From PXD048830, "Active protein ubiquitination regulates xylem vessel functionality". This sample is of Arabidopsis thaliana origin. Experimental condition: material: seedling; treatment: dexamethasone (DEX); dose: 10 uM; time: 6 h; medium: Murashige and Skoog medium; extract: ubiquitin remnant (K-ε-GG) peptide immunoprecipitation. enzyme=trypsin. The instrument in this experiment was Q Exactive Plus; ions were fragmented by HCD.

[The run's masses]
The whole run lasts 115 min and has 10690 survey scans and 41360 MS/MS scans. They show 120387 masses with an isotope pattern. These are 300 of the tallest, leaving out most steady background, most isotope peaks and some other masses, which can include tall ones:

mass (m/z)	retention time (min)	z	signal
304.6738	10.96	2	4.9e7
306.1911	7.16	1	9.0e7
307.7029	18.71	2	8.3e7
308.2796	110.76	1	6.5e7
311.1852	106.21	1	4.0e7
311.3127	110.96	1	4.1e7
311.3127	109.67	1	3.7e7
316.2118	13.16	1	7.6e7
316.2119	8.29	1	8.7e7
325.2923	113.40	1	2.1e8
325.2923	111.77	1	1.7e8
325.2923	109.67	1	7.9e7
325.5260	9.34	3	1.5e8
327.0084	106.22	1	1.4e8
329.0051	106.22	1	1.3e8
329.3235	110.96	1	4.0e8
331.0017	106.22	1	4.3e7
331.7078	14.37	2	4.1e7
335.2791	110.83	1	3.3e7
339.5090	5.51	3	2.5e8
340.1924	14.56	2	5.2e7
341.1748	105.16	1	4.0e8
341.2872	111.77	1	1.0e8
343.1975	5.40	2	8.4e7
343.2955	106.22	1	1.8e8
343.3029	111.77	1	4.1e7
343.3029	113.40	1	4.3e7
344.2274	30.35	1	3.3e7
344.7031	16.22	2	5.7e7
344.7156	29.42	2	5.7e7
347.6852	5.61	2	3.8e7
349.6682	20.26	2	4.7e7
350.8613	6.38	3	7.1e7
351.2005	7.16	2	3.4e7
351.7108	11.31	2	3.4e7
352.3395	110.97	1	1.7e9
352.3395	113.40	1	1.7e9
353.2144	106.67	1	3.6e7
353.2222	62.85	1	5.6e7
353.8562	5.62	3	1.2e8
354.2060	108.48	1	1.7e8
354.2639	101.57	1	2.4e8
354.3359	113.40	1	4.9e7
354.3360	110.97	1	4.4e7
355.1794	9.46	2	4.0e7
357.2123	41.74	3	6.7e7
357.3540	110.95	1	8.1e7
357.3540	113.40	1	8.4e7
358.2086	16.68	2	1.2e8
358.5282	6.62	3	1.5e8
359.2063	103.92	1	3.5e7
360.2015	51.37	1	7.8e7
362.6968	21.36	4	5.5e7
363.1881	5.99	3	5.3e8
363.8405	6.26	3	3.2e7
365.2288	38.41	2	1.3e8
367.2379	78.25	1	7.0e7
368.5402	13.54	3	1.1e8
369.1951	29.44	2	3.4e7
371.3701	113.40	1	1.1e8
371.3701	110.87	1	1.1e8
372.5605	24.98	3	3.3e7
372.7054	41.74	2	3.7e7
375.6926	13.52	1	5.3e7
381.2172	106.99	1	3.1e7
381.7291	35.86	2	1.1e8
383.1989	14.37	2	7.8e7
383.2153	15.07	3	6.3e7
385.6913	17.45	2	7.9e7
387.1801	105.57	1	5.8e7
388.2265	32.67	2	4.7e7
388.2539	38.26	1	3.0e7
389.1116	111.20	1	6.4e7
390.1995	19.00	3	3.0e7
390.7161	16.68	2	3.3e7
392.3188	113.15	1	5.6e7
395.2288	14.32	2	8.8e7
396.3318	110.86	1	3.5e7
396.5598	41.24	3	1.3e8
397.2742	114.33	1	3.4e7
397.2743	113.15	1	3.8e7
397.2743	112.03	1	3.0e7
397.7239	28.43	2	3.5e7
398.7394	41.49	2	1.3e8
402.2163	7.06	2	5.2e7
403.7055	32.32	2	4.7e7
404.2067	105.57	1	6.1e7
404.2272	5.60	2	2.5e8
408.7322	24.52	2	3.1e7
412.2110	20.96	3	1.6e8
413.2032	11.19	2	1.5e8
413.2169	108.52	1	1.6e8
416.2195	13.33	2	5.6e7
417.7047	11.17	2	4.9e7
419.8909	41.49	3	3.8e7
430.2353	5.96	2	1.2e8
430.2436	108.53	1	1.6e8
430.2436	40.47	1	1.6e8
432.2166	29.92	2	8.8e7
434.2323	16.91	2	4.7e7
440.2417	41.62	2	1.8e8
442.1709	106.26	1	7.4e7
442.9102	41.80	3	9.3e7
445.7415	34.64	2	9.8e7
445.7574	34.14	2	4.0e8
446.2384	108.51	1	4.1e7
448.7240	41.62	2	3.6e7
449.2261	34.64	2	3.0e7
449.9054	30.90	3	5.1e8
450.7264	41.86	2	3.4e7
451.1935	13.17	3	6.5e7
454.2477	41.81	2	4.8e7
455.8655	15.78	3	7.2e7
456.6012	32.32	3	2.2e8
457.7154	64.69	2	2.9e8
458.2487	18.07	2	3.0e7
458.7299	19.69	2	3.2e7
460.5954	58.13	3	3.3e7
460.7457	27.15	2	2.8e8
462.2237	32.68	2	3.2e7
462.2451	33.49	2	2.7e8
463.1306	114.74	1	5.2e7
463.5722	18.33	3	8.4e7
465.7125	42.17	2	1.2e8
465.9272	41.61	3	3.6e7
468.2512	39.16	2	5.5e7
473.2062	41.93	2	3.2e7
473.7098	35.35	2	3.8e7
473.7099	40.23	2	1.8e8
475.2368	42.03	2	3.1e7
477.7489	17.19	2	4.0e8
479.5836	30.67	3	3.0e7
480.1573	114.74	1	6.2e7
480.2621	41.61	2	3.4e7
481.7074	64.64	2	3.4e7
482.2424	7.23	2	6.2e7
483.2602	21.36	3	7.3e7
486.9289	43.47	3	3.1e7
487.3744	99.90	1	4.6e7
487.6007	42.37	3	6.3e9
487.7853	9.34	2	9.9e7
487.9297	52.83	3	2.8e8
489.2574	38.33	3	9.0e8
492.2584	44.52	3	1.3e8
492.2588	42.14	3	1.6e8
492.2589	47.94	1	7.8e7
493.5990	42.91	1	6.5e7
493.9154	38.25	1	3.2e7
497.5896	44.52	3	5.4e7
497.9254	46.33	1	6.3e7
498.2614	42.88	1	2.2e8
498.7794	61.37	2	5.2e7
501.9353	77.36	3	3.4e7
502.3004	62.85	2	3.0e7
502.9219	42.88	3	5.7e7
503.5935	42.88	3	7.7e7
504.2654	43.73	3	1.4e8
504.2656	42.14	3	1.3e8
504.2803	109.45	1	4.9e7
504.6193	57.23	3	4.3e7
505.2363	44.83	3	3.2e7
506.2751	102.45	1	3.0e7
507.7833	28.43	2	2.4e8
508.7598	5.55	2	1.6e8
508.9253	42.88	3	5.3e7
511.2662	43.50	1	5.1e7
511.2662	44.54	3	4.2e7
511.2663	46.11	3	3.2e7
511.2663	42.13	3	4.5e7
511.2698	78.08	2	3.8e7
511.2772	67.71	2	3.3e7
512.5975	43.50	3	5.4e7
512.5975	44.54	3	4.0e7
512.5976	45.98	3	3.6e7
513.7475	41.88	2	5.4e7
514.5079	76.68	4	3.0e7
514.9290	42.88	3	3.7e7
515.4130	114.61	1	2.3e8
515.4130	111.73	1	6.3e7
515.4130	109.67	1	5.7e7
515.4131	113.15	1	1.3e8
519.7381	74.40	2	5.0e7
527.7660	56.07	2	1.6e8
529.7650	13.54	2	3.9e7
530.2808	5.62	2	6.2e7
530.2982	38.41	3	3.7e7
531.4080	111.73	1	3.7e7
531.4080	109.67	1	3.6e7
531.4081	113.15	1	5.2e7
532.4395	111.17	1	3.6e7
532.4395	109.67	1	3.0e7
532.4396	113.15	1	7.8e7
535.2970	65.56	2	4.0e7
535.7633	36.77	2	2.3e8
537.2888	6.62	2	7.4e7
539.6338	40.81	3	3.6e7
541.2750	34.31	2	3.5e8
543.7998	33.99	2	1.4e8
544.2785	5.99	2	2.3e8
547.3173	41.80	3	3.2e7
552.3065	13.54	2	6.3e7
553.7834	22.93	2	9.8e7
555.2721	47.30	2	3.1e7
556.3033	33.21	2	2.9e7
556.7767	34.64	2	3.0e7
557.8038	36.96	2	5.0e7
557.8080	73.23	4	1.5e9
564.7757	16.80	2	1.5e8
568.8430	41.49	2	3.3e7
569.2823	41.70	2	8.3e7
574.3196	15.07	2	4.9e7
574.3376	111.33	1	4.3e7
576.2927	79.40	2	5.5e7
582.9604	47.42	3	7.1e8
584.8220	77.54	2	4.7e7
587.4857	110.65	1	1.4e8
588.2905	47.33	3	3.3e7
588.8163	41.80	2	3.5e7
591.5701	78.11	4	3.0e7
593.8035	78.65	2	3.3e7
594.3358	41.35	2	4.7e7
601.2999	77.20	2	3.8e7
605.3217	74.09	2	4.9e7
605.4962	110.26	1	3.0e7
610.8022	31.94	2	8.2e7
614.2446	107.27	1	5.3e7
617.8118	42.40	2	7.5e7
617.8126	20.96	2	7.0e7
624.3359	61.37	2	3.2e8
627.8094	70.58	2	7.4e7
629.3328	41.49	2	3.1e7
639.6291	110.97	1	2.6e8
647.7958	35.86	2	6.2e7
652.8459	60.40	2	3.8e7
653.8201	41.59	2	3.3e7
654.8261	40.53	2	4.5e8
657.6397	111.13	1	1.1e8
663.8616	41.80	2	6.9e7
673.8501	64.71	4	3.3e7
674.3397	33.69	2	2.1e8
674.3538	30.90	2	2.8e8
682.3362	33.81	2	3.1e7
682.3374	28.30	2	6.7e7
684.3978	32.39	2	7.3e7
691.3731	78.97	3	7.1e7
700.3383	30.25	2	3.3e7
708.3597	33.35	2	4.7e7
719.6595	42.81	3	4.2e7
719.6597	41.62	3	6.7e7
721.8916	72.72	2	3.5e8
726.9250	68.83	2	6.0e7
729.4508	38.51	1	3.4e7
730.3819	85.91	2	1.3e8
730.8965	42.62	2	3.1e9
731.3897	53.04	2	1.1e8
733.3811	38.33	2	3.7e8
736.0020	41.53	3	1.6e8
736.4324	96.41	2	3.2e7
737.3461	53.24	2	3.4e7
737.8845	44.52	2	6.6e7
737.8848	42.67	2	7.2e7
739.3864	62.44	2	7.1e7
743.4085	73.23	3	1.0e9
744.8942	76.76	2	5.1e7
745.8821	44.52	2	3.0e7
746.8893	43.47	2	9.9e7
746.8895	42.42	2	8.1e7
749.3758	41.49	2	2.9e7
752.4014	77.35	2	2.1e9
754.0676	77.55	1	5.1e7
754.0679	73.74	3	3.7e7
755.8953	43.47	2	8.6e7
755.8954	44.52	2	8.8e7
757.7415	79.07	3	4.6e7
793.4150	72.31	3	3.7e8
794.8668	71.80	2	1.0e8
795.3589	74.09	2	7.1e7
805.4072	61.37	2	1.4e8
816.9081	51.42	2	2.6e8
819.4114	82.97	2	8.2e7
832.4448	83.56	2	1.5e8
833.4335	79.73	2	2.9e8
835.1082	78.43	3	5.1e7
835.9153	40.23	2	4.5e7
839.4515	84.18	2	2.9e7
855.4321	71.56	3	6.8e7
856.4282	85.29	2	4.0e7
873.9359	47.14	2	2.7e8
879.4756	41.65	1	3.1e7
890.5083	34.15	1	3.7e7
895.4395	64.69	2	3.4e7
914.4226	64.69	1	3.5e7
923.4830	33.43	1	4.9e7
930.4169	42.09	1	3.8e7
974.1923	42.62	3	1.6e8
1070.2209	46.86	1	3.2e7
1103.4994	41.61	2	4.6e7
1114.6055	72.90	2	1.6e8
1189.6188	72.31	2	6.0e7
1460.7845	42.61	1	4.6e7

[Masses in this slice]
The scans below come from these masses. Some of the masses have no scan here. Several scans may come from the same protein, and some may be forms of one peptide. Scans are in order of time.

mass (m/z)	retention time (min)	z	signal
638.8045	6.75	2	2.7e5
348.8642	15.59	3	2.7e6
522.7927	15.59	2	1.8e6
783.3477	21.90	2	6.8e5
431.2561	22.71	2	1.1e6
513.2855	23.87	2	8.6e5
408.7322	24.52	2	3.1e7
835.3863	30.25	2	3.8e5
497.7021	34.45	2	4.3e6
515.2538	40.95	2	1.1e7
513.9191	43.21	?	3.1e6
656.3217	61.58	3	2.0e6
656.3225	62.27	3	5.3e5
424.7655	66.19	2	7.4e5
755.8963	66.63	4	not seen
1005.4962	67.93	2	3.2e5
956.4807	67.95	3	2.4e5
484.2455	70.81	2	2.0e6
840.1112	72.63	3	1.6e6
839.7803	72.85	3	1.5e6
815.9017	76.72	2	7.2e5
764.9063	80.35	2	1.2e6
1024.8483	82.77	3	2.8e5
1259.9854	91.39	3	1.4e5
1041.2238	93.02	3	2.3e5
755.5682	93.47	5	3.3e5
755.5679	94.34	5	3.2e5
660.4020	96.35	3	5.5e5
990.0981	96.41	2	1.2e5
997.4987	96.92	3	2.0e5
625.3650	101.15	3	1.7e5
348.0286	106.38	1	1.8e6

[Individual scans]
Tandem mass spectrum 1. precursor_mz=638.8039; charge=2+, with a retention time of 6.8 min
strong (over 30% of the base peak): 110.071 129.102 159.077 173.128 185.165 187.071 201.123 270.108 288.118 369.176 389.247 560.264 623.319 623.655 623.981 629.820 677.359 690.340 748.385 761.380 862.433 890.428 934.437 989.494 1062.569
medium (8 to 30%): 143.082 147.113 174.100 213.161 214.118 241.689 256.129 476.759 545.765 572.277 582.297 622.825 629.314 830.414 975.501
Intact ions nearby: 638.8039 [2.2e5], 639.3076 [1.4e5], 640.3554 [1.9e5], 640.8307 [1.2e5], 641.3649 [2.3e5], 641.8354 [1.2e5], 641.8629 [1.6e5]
Sequence: DATVEAGDEK[GG]K
Confidence: 99%
Fragment assignments:
* 129.10 = y1-H2O
* 147.11 = y1
* 159.08 = a2
* 187.07 = b2
* 270.11 = b3-H2O
* 288.12 = b3
* 369.18 = b4-H2O
* 389.25 = y2
* 545.77 = y9++
* 572.28 = y10-H2O++
* 690.34 = y5
* 761.38 = y6
* 890.43 = y7
* 989.49 = y8

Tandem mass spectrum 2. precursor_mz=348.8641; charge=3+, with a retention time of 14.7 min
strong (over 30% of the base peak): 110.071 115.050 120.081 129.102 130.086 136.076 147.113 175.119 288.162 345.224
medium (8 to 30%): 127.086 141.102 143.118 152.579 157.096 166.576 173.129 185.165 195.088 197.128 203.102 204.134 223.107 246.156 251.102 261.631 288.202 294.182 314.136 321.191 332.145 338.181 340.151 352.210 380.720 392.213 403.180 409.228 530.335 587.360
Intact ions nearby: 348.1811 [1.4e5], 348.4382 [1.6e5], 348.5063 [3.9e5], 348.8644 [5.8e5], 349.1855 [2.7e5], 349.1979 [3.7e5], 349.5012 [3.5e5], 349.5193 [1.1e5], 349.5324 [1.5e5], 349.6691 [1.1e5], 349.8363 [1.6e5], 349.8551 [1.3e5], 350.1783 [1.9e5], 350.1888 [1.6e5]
Sequence: GGLTEK[GG]VAR
Confidence: 99%
Fragment assignments:
* 115.05 = b2
* 175.12 = y1
* 246.16 = y2
* 294.18 = y4++
* 345.22 = y3
* 409.23 = y6++
* 587.36 = y4

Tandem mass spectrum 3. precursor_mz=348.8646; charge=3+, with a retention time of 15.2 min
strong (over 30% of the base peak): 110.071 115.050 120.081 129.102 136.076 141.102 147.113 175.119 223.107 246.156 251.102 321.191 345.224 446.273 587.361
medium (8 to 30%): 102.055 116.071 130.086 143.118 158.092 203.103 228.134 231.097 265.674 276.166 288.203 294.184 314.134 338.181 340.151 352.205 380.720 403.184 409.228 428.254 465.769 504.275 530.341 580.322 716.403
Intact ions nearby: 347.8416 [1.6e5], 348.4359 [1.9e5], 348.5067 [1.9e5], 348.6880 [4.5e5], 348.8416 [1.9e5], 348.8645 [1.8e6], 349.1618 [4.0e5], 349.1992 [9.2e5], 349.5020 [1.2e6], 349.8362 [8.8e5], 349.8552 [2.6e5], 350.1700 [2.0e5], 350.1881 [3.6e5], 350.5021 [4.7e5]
The same precursor as scan 2. The peaks in common include scan 2's b2, y1, y2, y3, y4, y4++ and y6++.
Sequence: GGLTEK[GG]VAR
Confidence: 99%
Fragment assignments:
* 102.06 = imm(E)
* 115.05 = b2
* 158.09 = y1-NH3
* 175.12 = y1
* 228.13 = b3
* 246.16 = y2
* 294.18 = y4++
* 345.22 = y3
* 409.23 = y6++
* 465.77 = y7++
* 587.36 = y4
* 716.40 = y5

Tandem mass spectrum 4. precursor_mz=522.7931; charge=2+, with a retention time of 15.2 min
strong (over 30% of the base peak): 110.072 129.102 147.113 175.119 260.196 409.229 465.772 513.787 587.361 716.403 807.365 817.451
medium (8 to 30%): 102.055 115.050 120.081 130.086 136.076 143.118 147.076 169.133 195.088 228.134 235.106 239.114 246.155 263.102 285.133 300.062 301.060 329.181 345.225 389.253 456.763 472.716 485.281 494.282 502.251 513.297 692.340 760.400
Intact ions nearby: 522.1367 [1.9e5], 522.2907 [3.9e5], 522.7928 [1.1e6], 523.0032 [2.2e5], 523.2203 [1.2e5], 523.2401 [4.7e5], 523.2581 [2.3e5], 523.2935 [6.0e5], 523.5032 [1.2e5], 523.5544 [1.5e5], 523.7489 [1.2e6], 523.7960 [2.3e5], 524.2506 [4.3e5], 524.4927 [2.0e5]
The same neutral mass as scan 3, at another charge and at about the same time. The peaks in common include scan 3's b3, y1, y2, y3, y4, y5, y6++ and y7++.
Sequence: GGLTEK[GG]VAR
Confidence: 99%
Fragment assignments:
* 102.06 = imm(E)
* 115.05 = b2
* 175.12 = y1
* 228.13 = b3
* 246.16 = y2
* 329.18 = b4
* 345.23 = y3
* 409.23 = y6++
* 456.76 = y7-H2O++
* 465.77 = y7++
* 485.28 = y8-H2O++
* 494.28 = y8++
* 513.79 = precursor-H2O++
* 587.36 = y4
* 716.40 = y5
* 817.45 = y6

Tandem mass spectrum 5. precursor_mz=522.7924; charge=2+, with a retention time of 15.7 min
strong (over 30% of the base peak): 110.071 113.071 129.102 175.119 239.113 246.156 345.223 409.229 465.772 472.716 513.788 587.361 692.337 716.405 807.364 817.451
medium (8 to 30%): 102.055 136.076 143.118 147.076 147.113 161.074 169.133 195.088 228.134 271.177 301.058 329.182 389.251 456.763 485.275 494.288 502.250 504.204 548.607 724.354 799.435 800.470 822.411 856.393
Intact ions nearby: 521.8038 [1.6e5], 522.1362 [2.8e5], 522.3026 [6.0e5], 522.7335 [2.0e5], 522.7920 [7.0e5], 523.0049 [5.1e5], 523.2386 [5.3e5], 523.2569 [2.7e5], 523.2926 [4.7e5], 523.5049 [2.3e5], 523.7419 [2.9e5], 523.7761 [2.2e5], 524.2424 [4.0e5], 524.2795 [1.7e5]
The same neutral mass as scan 2, in a different charge state. Shared peaks include that scan's y1, y2, y3, y4 and y6++.
Sequence: GGLTEK[GG]VAR
Confidence: 99%
Fragment assignments:
* 102.06 = imm(E)
* 175.12 = y1
* 228.13 = b3
* 246.16 = y2
* 329.18 = b4
* 345.22 = y3
* 409.23 = y6++
* 456.76 = y7-H2O++
* 465.77 = y7++
* 485.28 = y8-H2O++
* 513.79 = precursor-H2O++
* 587.36 = y4
* 716.41 = y5
* 799.44 = b7
* 817.45 = y6

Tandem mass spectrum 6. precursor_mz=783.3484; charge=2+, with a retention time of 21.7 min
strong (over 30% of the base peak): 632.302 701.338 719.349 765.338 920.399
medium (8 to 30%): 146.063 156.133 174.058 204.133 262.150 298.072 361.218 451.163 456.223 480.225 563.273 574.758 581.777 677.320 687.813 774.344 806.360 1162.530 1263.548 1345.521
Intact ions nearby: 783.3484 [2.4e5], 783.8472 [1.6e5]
Sequence: [Acetyl]-METK[GG]NENSDVSR
Confidence: 99%
Fragment assignments:
* 146.06 = a1
* 174.06 = b1
* 262.15 = y2
* 361.22 = y3
* 563.27 = y5
* 581.78 = y9++
* 632.30 = y10++
* 677.32 = y6
* 687.81 = y11-H2O++
* 774.34 = precursor-H2O++
* 806.36 = y7
* 920.40 = y8
* 1162.53 = y9

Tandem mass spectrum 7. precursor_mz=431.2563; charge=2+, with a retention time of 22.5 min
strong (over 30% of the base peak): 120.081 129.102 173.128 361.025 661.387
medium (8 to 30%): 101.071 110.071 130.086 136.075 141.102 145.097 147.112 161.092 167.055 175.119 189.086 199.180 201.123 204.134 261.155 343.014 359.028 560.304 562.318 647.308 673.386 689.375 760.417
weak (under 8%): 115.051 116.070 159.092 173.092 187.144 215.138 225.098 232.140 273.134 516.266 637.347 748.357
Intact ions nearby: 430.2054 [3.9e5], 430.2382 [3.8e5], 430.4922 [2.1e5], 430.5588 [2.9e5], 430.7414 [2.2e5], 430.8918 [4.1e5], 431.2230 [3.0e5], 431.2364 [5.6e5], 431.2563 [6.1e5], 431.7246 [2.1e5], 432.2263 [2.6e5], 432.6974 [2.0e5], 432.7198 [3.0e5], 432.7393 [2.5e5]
Sequence: TVVSTLGGK
Confidence: 95%
Fragment assignments:
* 129.10 = y1-H2O
* 130.09 = y1-NH3
* 147.11 = y1
* 173.13 = a2
* 201.12 = b2
* 204.13 = y2
* 261.16 = y3
* 562.32 = y6
* 661.39 = y7

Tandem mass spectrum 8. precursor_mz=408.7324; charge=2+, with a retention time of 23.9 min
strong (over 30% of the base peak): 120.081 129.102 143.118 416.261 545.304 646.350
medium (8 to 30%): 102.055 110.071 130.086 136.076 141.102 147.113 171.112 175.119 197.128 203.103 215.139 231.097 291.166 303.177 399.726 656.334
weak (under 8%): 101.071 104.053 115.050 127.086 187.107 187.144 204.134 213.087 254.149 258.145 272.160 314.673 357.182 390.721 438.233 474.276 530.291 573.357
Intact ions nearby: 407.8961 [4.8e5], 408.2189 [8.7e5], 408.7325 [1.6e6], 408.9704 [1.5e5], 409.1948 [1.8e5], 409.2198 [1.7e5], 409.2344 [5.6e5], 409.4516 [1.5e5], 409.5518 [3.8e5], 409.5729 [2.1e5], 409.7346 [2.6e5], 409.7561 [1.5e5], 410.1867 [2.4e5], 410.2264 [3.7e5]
Sequence: GLTELQR
Confidence: 35%
Other possibilities: GLTEIQR [35%]
Mass alone cannot separate the I and L versions.
Fragment assignments, assuming the first:
* 101.07 = imm(Q)
* 102.06 = imm(E)
* 143.12 = a2
* 171.11 = b2
* 175.12 = y1
* 187.14 = int(LT-CO)
* 197.13 = int(LT-H2O)
* 203.10 = int(TE-CO)
* 213.09 = int(TE-H2O)
* 215.14 = int(LT)
* 231.10 = int(TE)
* 254.15 = b3-H2O
* 272.16 = b3
* 303.18 = y2
* 314.67 = y5-H2O++
* 399.73 = precursor-H2O++
* 416.26 = y3
* 545.30 = y4
* 646.35 = y5

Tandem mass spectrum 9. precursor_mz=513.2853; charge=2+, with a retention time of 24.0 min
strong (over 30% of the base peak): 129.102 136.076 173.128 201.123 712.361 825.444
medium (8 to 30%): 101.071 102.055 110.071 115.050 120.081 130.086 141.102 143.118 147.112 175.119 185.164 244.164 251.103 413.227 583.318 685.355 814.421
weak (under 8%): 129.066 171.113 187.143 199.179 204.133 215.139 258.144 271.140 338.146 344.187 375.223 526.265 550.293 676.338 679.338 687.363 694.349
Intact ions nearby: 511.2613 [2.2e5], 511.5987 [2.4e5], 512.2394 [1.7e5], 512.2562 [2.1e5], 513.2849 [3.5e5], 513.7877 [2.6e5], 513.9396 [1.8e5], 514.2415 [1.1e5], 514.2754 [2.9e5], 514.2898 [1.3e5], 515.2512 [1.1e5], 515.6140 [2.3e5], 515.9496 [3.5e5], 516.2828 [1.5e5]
Sequence: SLIEAHVEK
Confidence: 90%
Fragment assignments:
* 102.06 = imm(E)
* 110.07 = imm(H)
* 129.10 = y1-H2O
* 130.09 = y1-NH3
* 147.11 = y1
* 173.13 = a2
* 201.12 = b2
* 258.14 = y2-H2O
* 338.15 = int(EAH)
* 375.22 = y3
* 413.23 = y7++
* 583.32 = y5
* 694.35 = y6-H2O
* 712.36 = y6
* 825.44 = y7

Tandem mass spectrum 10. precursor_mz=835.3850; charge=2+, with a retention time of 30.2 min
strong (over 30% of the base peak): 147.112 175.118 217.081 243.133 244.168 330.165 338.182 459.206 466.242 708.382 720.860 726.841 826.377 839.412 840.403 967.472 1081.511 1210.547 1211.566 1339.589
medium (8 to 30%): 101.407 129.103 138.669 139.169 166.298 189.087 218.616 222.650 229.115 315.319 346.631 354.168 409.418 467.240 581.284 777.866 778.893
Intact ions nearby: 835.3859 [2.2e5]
Sequence: SELEENQMK[GG]QYR as its M+1 isotope
Confidence: 99%
Fragment assignments:
* 175.12 = y1
* 189.09 = a2
* 217.08 = b2
* 243.13 = int(EL)
* 330.17 = b3
* 338.18 = y2
* 459.21 = b4
* 466.24 = y3
* 708.38 = y4
* 726.84 = y10++
* 826.38 = precursor-NH3++
* 839.41 = y5
* 967.47 = y6
* 1081.51 = y7
* 1210.55 = y8
* 1339.59 = y9

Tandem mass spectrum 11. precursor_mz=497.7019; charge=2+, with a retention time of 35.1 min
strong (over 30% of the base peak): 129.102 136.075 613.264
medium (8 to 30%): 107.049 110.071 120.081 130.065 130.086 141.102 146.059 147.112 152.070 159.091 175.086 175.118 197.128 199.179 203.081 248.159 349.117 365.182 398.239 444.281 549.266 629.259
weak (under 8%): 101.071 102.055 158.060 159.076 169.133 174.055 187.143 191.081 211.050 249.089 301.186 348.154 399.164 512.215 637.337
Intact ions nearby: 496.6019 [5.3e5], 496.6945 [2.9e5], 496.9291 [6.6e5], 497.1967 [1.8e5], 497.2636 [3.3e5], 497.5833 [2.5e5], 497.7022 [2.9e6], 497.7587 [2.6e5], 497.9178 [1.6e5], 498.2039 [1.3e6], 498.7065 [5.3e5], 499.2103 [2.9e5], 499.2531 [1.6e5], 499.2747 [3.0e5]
Sequence: no confident match

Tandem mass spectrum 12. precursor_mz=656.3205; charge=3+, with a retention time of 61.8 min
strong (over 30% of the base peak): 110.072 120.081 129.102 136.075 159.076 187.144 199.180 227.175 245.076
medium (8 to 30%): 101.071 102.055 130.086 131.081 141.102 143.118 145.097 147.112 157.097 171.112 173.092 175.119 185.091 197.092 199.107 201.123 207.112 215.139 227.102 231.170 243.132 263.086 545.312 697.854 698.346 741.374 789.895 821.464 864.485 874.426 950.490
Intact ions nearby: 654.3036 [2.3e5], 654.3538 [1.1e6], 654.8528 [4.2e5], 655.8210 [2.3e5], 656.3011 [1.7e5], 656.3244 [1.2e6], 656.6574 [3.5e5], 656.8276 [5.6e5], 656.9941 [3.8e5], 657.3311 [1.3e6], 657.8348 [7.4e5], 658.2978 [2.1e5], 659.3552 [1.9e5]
Sequence: SAETPSPEFAEYIK[GG]QR
Confidence: 99%
Fragment assignments:
* 101.07 = imm(Q)
* 102.06 = imm(E)
* 120.08 = imm(F)
* 131.08 = a2
* 136.08 = imm(Y)
* 159.08 = b2
* 175.12 = y1
* 545.31 = y3
* 697.85 = y10++
* 741.37 = y11++
* 789.90 = y12++
* 821.46 = y5
* 950.49 = y6

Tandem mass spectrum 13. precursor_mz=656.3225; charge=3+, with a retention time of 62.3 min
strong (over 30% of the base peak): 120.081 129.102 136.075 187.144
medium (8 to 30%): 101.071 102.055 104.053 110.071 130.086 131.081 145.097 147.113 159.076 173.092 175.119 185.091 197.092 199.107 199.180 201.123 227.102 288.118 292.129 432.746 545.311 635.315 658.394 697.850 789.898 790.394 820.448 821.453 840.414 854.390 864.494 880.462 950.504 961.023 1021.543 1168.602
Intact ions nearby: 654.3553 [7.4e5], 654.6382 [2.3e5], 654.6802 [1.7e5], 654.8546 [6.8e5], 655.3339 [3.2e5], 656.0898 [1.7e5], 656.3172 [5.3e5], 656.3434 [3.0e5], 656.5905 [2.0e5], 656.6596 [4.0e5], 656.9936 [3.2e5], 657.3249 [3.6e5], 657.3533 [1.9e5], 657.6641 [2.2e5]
Same precursor as scan 12. Shared peaks include scan 12's b2, y1, y3, y5, y6, y10++ and y12++.
Sequence: SAETPSPEFAEYIK[GG]QR
Confidence: 99%
Fragment assignments:
* 101.07 = imm(Q)
* 102.06 = imm(E)
* 120.08 = imm(F)
* 131.08 = a2
* 136.08 = imm(Y)
* 159.08 = b2
* 175.12 = y1
* 185.09 = int(PS)
* 199.11 = int(TP)
* 227.10 = int(PE)
* 288.12 = b3
* 545.31 = y3
* 658.39 = y4
* 697.85 = y10++
* 789.90 = y12++
* 790.39 = y12++ M+1
* 821.45 = y5
* 840.41 = y13++
* 950.50 = y6
* 1021.54 = y7
* 1168.60 = y8

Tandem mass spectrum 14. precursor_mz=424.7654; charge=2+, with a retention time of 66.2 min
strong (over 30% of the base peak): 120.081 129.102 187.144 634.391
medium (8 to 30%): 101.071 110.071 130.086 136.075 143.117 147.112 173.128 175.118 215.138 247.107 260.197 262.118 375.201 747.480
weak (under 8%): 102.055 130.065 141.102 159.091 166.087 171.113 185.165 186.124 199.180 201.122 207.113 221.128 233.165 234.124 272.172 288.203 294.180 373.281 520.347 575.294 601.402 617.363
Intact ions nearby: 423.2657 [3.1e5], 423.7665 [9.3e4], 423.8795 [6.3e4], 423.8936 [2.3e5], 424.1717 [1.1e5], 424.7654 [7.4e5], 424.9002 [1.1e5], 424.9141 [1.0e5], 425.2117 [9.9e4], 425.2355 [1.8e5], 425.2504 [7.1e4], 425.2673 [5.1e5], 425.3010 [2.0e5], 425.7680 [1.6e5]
Sequence: TLNFLLK
Confidence: 98%
Fragment assignments:
* 120.08 = imm(F)
* 129.10 = y1-H2O
* 130.09 = y1-NH3
* 147.11 = y1
* 187.14 = a2
* 215.14 = b2
* 234.12 = int(NF-CO)
* 260.20 = y2
* 262.12 = int(NF)
* 373.28 = y3
* 375.20 = int(LNF)
* 520.35 = y4
* 617.36 = y5-NH3
* 634.39 = y5
* 747.48 = y6

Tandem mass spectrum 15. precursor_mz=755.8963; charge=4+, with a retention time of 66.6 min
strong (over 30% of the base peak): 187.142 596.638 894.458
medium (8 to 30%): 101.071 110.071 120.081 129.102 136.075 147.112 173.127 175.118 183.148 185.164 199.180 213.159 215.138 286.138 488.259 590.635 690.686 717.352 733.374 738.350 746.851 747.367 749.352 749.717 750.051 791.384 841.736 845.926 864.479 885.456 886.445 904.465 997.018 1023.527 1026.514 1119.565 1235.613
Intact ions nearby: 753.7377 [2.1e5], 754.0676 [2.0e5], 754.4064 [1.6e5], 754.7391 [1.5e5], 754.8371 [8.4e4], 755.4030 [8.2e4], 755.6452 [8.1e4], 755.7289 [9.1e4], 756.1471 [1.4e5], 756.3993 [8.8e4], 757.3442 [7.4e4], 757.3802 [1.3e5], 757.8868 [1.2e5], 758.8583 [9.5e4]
Sequence: VLTNYEAIASGLPGTSSQIEKPK[GG]SETGK as its M+1 isotope
Confidence: 50%
Other possibilities: VLTNYEAIASGLPGTSSQIEK[GG]PKSETGK as its M+1 isotope [40%]
The fragments leave the site open.
Fragment assignments, assuming the first:
* 101.07 = imm(Q)
* 129.10 = y1-H2O
* 136.08 = imm(Y)
* 147.11 = y1
* 185.16 = a2
* 213.16 = b2
* 596.64 = y16+++
* 791.38 = b7
* 845.93 = y15++
* 885.46 = y16-H2O++
* 886.45 = b8-H2O
* 894.46 = y16++
* 904.47 = b8
* 1119.57 = b11

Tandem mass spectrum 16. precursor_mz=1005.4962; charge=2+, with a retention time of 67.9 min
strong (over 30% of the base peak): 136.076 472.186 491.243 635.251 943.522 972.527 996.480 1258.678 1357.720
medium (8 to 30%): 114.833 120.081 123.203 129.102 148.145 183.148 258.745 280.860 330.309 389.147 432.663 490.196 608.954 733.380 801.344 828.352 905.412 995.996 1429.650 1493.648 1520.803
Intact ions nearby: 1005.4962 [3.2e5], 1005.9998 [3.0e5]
Sequence: [Acetyl]-AMSGTYVTDVPLK[GG]GSAEK
Confidence: 90%
Fragment assignments:
* 129.10 = y1-H2O
* 136.08 = imm(Y)
* 389.15 = b4
* 472.19 = b5-H2O
* 490.20 = b5
* 491.24 = y5
* 635.25 = b6-H2O
* 733.38 = y6
* 943.52 = y8
* 996.48 = precursor-H2O++
* 1258.68 = y11
* 1357.72 = y12
* 1520.80 = y13

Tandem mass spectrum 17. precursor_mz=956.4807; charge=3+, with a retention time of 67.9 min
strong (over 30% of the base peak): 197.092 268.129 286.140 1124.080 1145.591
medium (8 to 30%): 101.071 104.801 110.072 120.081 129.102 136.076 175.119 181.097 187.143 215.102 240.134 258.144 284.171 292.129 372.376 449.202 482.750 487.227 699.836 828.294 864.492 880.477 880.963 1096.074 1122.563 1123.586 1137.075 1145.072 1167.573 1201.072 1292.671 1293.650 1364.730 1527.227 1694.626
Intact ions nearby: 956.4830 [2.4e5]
Sequence: not identified

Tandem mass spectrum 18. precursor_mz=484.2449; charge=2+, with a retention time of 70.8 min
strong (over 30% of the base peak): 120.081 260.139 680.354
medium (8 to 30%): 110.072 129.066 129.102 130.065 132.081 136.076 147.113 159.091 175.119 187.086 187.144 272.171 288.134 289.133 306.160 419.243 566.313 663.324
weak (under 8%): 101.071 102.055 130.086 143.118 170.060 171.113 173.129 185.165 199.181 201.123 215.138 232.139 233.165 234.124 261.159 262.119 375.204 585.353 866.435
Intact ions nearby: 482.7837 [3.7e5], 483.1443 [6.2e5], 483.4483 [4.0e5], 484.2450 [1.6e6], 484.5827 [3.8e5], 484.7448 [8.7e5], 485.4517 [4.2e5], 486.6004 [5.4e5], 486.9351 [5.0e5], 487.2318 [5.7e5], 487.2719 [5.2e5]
Sequence: TWNFIMR
Confidence: 99%
Fragment assignments:
* 120.08 = imm(F)
* 159.09 = imm(W)
* 175.12 = y1
* 233.17 = int(FI-CO)
* 234.12 = int(NF-CO)
* 260.14 = a2
* 261.16 = int(FI)
* 262.12 = int(NF)
* 288.13 = b2
* 289.13 = y2-NH3
* 306.16 = y2
* 375.20 = int(NFI)
* 419.24 = y3
* 566.31 = y4
* 663.32 = y5-NH3
* 680.35 = y5
* 866.44 = y6

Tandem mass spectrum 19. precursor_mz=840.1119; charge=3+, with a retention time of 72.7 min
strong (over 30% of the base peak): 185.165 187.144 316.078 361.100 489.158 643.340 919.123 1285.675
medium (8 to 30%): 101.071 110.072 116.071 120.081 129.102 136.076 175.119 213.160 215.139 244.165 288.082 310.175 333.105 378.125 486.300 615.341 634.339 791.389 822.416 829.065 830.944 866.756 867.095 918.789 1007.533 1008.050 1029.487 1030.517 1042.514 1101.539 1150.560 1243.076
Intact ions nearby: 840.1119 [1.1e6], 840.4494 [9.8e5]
Sequence: VLTNYEAIASGLPGTSSQIEK[GG]PK as its M+1 isotope
Confidence: 85%
Fragment assignments:
* 101.07 = imm(Q)
* 129.10 = y1-H2O
* 136.08 = imm(Y)
* 185.17 = a2
* 213.16 = b2
* 244.17 = y2
* 486.30 = y3
* 615.34 = y4
* 634.34 = y11-H2O++
* 643.34 = y11++
* 791.39 = b7
* 1101.54 = b11-H2O
* 1285.68 = y11

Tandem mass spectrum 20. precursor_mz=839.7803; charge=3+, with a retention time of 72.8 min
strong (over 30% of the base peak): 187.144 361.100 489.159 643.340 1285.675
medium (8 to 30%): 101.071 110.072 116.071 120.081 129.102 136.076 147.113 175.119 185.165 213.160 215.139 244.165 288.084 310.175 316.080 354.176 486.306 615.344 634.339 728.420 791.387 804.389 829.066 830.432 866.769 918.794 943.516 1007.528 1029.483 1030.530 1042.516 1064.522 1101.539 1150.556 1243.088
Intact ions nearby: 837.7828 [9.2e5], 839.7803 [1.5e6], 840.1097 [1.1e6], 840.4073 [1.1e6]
Sequence: VLTNYEAIASGLPGTSSQIEK[GG]PK
Confidence: 90%
Fragment assignments:
* 101.07 = imm(Q)
* 129.10 = y1-H2O
* 136.08 = imm(Y)
* 147.11 = y1
* 185.17 = a2
* 187.14 = int(LT-CO)
* 213.16 = b2
* 215.14 = int(LT)
* 244.17 = y2
* 486.31 = y3
* 615.34 = y4
* 634.34 = y11-H2O++
* 643.34 = y11++
* 728.42 = y5
* 791.39 = b7
* 943.52 = y7
* 1285.68 = y11

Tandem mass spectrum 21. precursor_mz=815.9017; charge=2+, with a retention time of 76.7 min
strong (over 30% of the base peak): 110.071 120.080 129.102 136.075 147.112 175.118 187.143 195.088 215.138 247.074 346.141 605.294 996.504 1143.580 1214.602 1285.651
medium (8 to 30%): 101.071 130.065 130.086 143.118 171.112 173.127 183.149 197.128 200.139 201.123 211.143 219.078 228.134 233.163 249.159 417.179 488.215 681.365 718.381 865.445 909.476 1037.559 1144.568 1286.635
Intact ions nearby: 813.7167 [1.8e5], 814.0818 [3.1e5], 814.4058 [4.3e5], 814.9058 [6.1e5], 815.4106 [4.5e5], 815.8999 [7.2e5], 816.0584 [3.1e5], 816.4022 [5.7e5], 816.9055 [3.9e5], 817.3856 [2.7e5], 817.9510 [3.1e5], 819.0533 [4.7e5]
Sequence: DMVAAFSDLYTK[GG]R
Confidence: 99%
Fragment assignments:
* 120.08 = imm(F)
* 136.08 = imm(Y)
* 143.12 = int(VA-CO)
* 171.11 = int(VA)
* 175.12 = y1
* 219.08 = a2
* 247.07 = b2
* 346.14 = b3
* 417.18 = b4
* 488.22 = b5
* 681.37 = y4
* 909.48 = y6
* 996.50 = y7
* 1143.58 = y8
* 1214.60 = y9
* 1285.65 = y10

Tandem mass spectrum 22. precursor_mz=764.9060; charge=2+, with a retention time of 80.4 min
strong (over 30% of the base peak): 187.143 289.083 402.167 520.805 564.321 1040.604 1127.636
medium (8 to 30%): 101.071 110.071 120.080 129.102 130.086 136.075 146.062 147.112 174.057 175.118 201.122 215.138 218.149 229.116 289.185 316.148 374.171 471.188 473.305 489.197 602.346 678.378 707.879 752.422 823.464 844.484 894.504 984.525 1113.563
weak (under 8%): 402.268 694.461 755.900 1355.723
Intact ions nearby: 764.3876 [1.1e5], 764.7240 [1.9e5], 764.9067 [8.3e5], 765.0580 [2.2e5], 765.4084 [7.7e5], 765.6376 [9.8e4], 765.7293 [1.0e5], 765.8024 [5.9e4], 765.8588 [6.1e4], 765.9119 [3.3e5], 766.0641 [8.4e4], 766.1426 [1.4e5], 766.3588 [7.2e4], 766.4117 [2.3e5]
Sequence: [Acetyl]-MDLSPVK[GG]EALAAK
Confidence: 99%
Fragment assignments:
* 129.10 = y1-H2O
* 130.09 = y1-NH3
* 146.06 = a1
* 147.11 = y1
* 174.06 = b1
* 201.12 = y2-NH3
* 218.15 = y2
* 229.12 = int(DL)
* 289.08 = b2
* 289.19 = y3
* 316.15 = int(DLS)
* 374.17 = a3
* 402.17 = b3
* 402.27 = y4
* 471.19 = b4-H2O
* 473.31 = y5
* 489.20 = b4
* 520.81 = y9++
* 564.32 = y10++
* 602.35 = y6
* 678.38 = y12++
* 752.42 = int(PVK[GG]EAL)
* 755.90 = precursor-H2O++
* 844.48 = y7
* 1040.60 = y9
* 1127.64 = y10

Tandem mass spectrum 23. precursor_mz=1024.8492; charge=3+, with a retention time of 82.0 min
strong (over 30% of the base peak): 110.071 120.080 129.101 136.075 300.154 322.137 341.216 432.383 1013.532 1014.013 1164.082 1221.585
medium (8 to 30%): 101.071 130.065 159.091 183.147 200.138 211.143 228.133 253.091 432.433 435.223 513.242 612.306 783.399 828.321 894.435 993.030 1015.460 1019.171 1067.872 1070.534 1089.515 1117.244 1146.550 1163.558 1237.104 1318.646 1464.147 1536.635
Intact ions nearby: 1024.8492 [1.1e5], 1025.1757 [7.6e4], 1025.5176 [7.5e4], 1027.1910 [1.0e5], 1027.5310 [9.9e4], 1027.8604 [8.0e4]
Sequence: no reliable match

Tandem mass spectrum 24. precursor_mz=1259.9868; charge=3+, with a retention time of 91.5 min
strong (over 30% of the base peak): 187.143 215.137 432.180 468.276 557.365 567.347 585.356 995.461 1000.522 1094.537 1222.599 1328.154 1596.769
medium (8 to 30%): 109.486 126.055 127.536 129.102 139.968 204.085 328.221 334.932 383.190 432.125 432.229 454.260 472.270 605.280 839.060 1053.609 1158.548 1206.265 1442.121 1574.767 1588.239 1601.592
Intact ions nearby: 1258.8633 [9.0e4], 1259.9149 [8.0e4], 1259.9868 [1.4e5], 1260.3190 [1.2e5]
Sequence: TILTGVPDNVITTSASEAGPVEGVFVGAVFNK[GG]EESK as its M+1 isotope
Confidence: 35%
Other possibilities: TILTGVPDNVITTSASEAGPVEGVFVGAVFNKEESK[GG] as its M+1 isotope [25%]
The fragments leave the site open.
Fragment assignments, assuming the first:
* 129.10 = y1-H2O
* 187.14 = a2
* 215.14 = b2
* 328.22 = b3
* 383.19 = int(GPVE)
* 468.28 = b5-H2O
* 557.37 = a6
* 567.35 = b6-H2O
* 585.36 = b6
* 1094.54 = y8
* 1222.60 = y10
* 1596.77 = y30++

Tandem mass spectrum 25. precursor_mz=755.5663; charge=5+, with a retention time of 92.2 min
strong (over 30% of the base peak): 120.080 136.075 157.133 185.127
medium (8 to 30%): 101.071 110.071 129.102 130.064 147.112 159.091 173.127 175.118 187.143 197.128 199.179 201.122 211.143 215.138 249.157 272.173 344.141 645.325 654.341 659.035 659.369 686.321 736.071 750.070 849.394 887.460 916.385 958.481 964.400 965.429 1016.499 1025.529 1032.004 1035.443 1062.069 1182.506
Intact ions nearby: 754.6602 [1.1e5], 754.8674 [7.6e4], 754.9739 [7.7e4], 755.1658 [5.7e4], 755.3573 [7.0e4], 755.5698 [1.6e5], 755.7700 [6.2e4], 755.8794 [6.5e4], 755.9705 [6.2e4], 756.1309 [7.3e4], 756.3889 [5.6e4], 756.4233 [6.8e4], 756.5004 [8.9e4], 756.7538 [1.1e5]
Sequence: ALLDDPVFRPLVEK[GG]YAADEDAFFADYAEAHMK as its M+2 isotope
Confidence: 60%
Fragment assignments:
* 110.07 = imm(H)
* 120.08 = imm(F)
* 129.10 = y1-H2O
* 136.08 = imm(Y)
* 147.11 = y1
* 157.13 = a2
* 185.13 = b2
* 197.13 = int(PV)
* 211.14 = int(PL)
* 344.14 = int(LDD)
* 686.32 = y6
* 849.39 = y7
* 964.40 = y8
* 1035.44 = y9
* 1182.51 = y10

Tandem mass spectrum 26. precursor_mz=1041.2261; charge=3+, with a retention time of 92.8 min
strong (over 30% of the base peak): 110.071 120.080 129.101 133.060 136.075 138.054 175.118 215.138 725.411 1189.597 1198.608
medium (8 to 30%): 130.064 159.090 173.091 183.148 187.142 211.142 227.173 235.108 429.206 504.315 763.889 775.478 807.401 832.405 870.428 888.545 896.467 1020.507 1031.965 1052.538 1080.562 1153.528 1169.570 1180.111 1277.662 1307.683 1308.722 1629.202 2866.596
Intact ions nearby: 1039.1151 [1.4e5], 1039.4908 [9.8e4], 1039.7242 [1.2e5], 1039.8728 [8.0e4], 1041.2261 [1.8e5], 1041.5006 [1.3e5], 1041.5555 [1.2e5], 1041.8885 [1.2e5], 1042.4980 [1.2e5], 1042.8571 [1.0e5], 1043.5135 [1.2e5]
Sequence: unassigned

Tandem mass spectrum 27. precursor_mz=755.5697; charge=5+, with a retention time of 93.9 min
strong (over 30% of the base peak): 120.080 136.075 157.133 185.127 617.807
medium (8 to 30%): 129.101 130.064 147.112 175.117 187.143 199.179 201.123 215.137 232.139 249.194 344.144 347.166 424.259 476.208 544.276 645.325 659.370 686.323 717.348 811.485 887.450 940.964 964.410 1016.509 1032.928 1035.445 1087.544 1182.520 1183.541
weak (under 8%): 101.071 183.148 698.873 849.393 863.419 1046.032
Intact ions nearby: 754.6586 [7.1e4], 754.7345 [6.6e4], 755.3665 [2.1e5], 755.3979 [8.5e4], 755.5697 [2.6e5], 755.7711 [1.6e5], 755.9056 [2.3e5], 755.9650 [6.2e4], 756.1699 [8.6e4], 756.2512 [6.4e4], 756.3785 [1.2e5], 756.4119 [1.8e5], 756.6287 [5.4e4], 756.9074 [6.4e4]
Sequence: ALLDDPVFRPLVEK[GG]YAADEDAFFADYAEAHMK as its M+2 isotope
Confidence: 90%
Fragment assignments:
* 120.08 = imm(F)
* 129.10 = y1-H2O
* 136.08 = imm(Y)
* 147.11 = y1
* 157.13 = a2
* 185.13 = b2
* 344.14 = int(LDD)
* 686.32 = y6
* 849.39 = y7
* 964.41 = y8
* 1032.93 = y18++
* 1035.45 = y9
* 1182.52 = y10

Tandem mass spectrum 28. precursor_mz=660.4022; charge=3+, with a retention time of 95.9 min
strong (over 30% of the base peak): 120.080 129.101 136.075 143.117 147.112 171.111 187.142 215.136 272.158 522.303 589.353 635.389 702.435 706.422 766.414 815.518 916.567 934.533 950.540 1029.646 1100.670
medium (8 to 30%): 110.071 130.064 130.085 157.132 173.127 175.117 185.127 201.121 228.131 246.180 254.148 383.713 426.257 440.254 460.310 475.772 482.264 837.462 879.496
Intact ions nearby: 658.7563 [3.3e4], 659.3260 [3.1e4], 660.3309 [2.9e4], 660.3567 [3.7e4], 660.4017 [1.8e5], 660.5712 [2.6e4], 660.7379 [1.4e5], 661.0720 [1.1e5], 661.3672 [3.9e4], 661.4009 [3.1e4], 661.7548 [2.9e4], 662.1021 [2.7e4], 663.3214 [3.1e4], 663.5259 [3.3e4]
Sequence: NPK[GG]AQLLALTLLETIVK
Confidence: 99%
Fragment assignments:
* 129.10 = y1-H2O
* 130.09 = y1-NH3
* 147.11 = y1
* 246.18 = y2
* 383.71 = b6++
* 440.25 = b7++
* 460.31 = y4
* 475.77 = b8++
* 589.35 = y5
* 702.44 = y6
* 766.41 = b6
* 815.52 = y7
* 879.50 = b7
* 916.57 = y8
* 950.54 = b8
* 1029.65 = y9

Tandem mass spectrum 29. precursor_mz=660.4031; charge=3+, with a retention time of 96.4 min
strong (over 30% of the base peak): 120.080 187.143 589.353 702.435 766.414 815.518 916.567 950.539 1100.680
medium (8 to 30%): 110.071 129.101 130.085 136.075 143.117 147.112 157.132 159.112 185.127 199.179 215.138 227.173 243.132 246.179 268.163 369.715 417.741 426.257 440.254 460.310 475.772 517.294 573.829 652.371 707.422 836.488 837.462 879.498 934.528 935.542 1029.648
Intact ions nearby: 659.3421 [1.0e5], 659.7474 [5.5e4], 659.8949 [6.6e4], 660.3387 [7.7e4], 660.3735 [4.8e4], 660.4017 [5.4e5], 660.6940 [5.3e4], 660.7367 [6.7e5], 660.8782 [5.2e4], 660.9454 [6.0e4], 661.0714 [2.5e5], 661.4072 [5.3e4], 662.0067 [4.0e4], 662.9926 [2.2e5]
Same precursor as scan 28. Shared peaks include scan 28's y1, y2, y4, y5, y6, y7, y8 and y9.
Sequence: NPK[GG]AQLLALTLLETIVK
Confidence: 99%
Fragment assignments:
* 129.10 = y1-H2O
* 130.09 = y1-NH3
* 147.11 = y1
* 157.13 = int(LA-CO)
* 185.13 = int(LA)
* 187.14 = int(LT-CO)
* 199.18 = int(LL-CO)
* 215.14 = int(LT)
* 227.17 = int(LL)
* 243.13 = int(LE)
* 246.18 = y2
* 440.25 = b7++
* 460.31 = y4
* 475.77 = b8++
* 573.83 = b10-H2O++
* 589.35 = y5
* 652.37 = int(PK[GG]AQL)
* 702.44 = y6
* 766.41 = b6
* 815.52 = y7
* 879.50 = b7
* 916.57 = y8
* 950.54 = b8
* 1029.65 = y9
* 1100.68 = y10

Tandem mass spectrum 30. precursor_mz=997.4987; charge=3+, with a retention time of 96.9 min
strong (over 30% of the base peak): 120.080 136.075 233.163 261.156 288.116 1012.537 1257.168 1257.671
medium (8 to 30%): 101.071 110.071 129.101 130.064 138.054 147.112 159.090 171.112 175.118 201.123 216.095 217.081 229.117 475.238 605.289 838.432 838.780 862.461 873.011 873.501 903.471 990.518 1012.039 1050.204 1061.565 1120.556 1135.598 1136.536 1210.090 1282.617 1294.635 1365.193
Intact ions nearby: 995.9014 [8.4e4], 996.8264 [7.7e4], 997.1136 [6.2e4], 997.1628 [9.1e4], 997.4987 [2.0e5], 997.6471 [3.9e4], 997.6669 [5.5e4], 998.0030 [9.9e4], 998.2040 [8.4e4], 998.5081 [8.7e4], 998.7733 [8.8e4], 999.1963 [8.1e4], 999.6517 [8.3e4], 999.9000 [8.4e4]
Sequence: SEALGLFYLDLQNELYESPFAIYHR as its M+2 isotope
Confidence: 65%
Other possibilities: SEALGLFYLDLQN[Deamidated]ELYESPFAIYHR as its M+1 isotope [15%]
The extra dalton could be deamidation or an isotope peak.
Fragment assignments, assuming the first:
* 101.07 = imm(Q)
* 110.07 = imm(H)
* 120.08 = imm(F)
* 136.08 = imm(Y)
* 175.12 = y1
* 217.08 = b2
* 288.12 = b3
* 475.24 = y3
* 903.47 = y7
* 990.52 = y8
* 1282.62 = y10
* 1294.64 = y21++

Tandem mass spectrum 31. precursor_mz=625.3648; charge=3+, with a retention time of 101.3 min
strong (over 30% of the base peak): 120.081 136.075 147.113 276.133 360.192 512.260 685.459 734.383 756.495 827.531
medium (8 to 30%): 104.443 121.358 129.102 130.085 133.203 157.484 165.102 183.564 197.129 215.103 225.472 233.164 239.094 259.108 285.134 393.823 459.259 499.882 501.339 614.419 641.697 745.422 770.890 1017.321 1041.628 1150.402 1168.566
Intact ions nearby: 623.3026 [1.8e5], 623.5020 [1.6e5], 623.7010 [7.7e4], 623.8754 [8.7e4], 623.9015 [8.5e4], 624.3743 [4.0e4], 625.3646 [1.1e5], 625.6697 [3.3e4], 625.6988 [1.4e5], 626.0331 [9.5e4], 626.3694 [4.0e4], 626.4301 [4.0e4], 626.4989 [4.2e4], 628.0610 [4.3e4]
Sequence: FQPVYVVDVAAAIVAALK
Confidence: 99%
Fragment assignments:
* 120.08 = imm(F)
* 129.10 = y1-H2O
* 130.09 = y1-NH3
* 136.08 = imm(Y)
* 147.11 = y1
* 197.13 = int(PV)
* 215.10 = int(VD)
* 259.11 = b2-NH3
* 276.13 = b2
* 360.19 = int(PVY)
* 459.26 = int(PVYV)
* 501.34 = y5
* 614.42 = y6
* 685.46 = y7
* 734.38 = b6
* 756.50 = y8
* 827.53 = y9
* 1041.63 = y11

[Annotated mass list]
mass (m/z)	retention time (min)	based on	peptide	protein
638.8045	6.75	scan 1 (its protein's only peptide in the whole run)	DATVEAGDEK[GG]K	RFS6 (rests on one peptide)
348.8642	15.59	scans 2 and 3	GGLTEK[GG]VAR	ABCF1
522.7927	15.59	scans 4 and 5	GGLTEK[GG]VAR	ABCF1
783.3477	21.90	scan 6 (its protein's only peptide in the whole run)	[Acetyl]-METK[GG]NENSDVSR	PAPP5 (rests on one peptide)
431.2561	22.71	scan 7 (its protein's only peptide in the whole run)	TVVSTLGGK	SKL2 (rests on one peptide)
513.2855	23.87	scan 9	SLIEAHVEK	GLU1
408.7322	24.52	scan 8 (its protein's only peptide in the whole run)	GLTELQR (only a guess)	NPF7.2 (or a close relative), if the peptide is right (rests on one peptide)
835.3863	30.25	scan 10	SELEENQMK[GG]QYR as its M+1 isotope	ABCF1
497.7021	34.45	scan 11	unknown	-
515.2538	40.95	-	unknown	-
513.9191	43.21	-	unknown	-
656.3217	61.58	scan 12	SAETPSPEFAEYIK[GG]QR	NMT2
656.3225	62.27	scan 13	SAETPSPEFAEYIK[GG]QR	NMT2
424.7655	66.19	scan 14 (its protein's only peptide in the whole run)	TLNFLLK	At4g20830 (rests on one peptide)
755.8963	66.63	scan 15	VLTNYEAIASGLPGTSSQIEKPK[GG]SETGK as its M+1 isotope (site uncertain)	TOL9
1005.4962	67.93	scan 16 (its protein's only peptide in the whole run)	[Acetyl]-AMSGTYVTDVPLK[GG]GSAEK	hypothetical protein (A0A178WI56) (rests on one peptide)
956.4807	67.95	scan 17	unknown	-
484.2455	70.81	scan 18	TWNFIMR	hypothetical protein (A0A654G2X2)
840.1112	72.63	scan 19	VLTNYEAIASGLPGTSSQIEK[GG]PK as its M+1 isotope	TOL9
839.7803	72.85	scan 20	VLTNYEAIASGLPGTSSQIEK[GG]PK	TOL9
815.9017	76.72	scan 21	DMVAAFSDLYTK[GG]R	CSN8
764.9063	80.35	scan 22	[Acetyl]-MDLSPVK[GG]EALAAK	CSN8
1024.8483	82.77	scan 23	unknown	-
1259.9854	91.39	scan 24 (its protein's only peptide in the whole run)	TILTGVPDNVITTSASEAGPVEGVFVGAVFNK[GG]EESK as its M+1 isotope (only a guess)	RFS6, if the peptide is right (rests on one peptide)
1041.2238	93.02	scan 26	unknown	-
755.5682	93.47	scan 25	ALLDDPVFRPLVEK[GG]YAADEDAFFADYAEAHMK as its M+2 isotope (uncertain)	APX1, if the peptide is right
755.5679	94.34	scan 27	ALLDDPVFRPLVEK[GG]YAADEDAFFADYAEAHMK as its M+2 isotope	APX1
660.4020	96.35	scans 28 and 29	NPK[GG]AQLLALTLLETIVK	TOL9
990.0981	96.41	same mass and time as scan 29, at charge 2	NPK[GG]AQLLALTLLETIVK	TOL9
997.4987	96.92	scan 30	SEALGLFYLDLQNELYESPFAIYHR as its M+2 isotope (uncertain)	GLU1
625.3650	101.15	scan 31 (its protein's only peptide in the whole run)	FQPVYVVDVAAAIVAALK	At2g20360 (rests on one peptide)
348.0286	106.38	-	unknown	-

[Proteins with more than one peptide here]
- Scans 2, 3, 4, 5 and 10: 2 peptides of ABC transporter F family member 1 (ABCF1, Q9FJH6). These scans cover residues 302-313 and 353-361 of its 595 residues.
- Scans 9 and 30: 2 peptides of Ferredoxin-dependent glutamate synthase 1, chloroplastic/mitochondrial (GLU1, Q9ZNZ7). These scans cover residues 291-315 and 1563-1571 of its 1622 residues.
- Scans 15, 19, 20, 28 and 29: 3 peptides of TOM1-like protein 9 (TOL9, Q8L860). These scans cover residues 51-67 and 259-286 of its 675 residues.
- Scans 21 and 22: 2 peptides of COP9 signalosome complex subunit 8 (CSN8, P43255). These scans cover residues 1-13 and 109-121 of its 197 residues.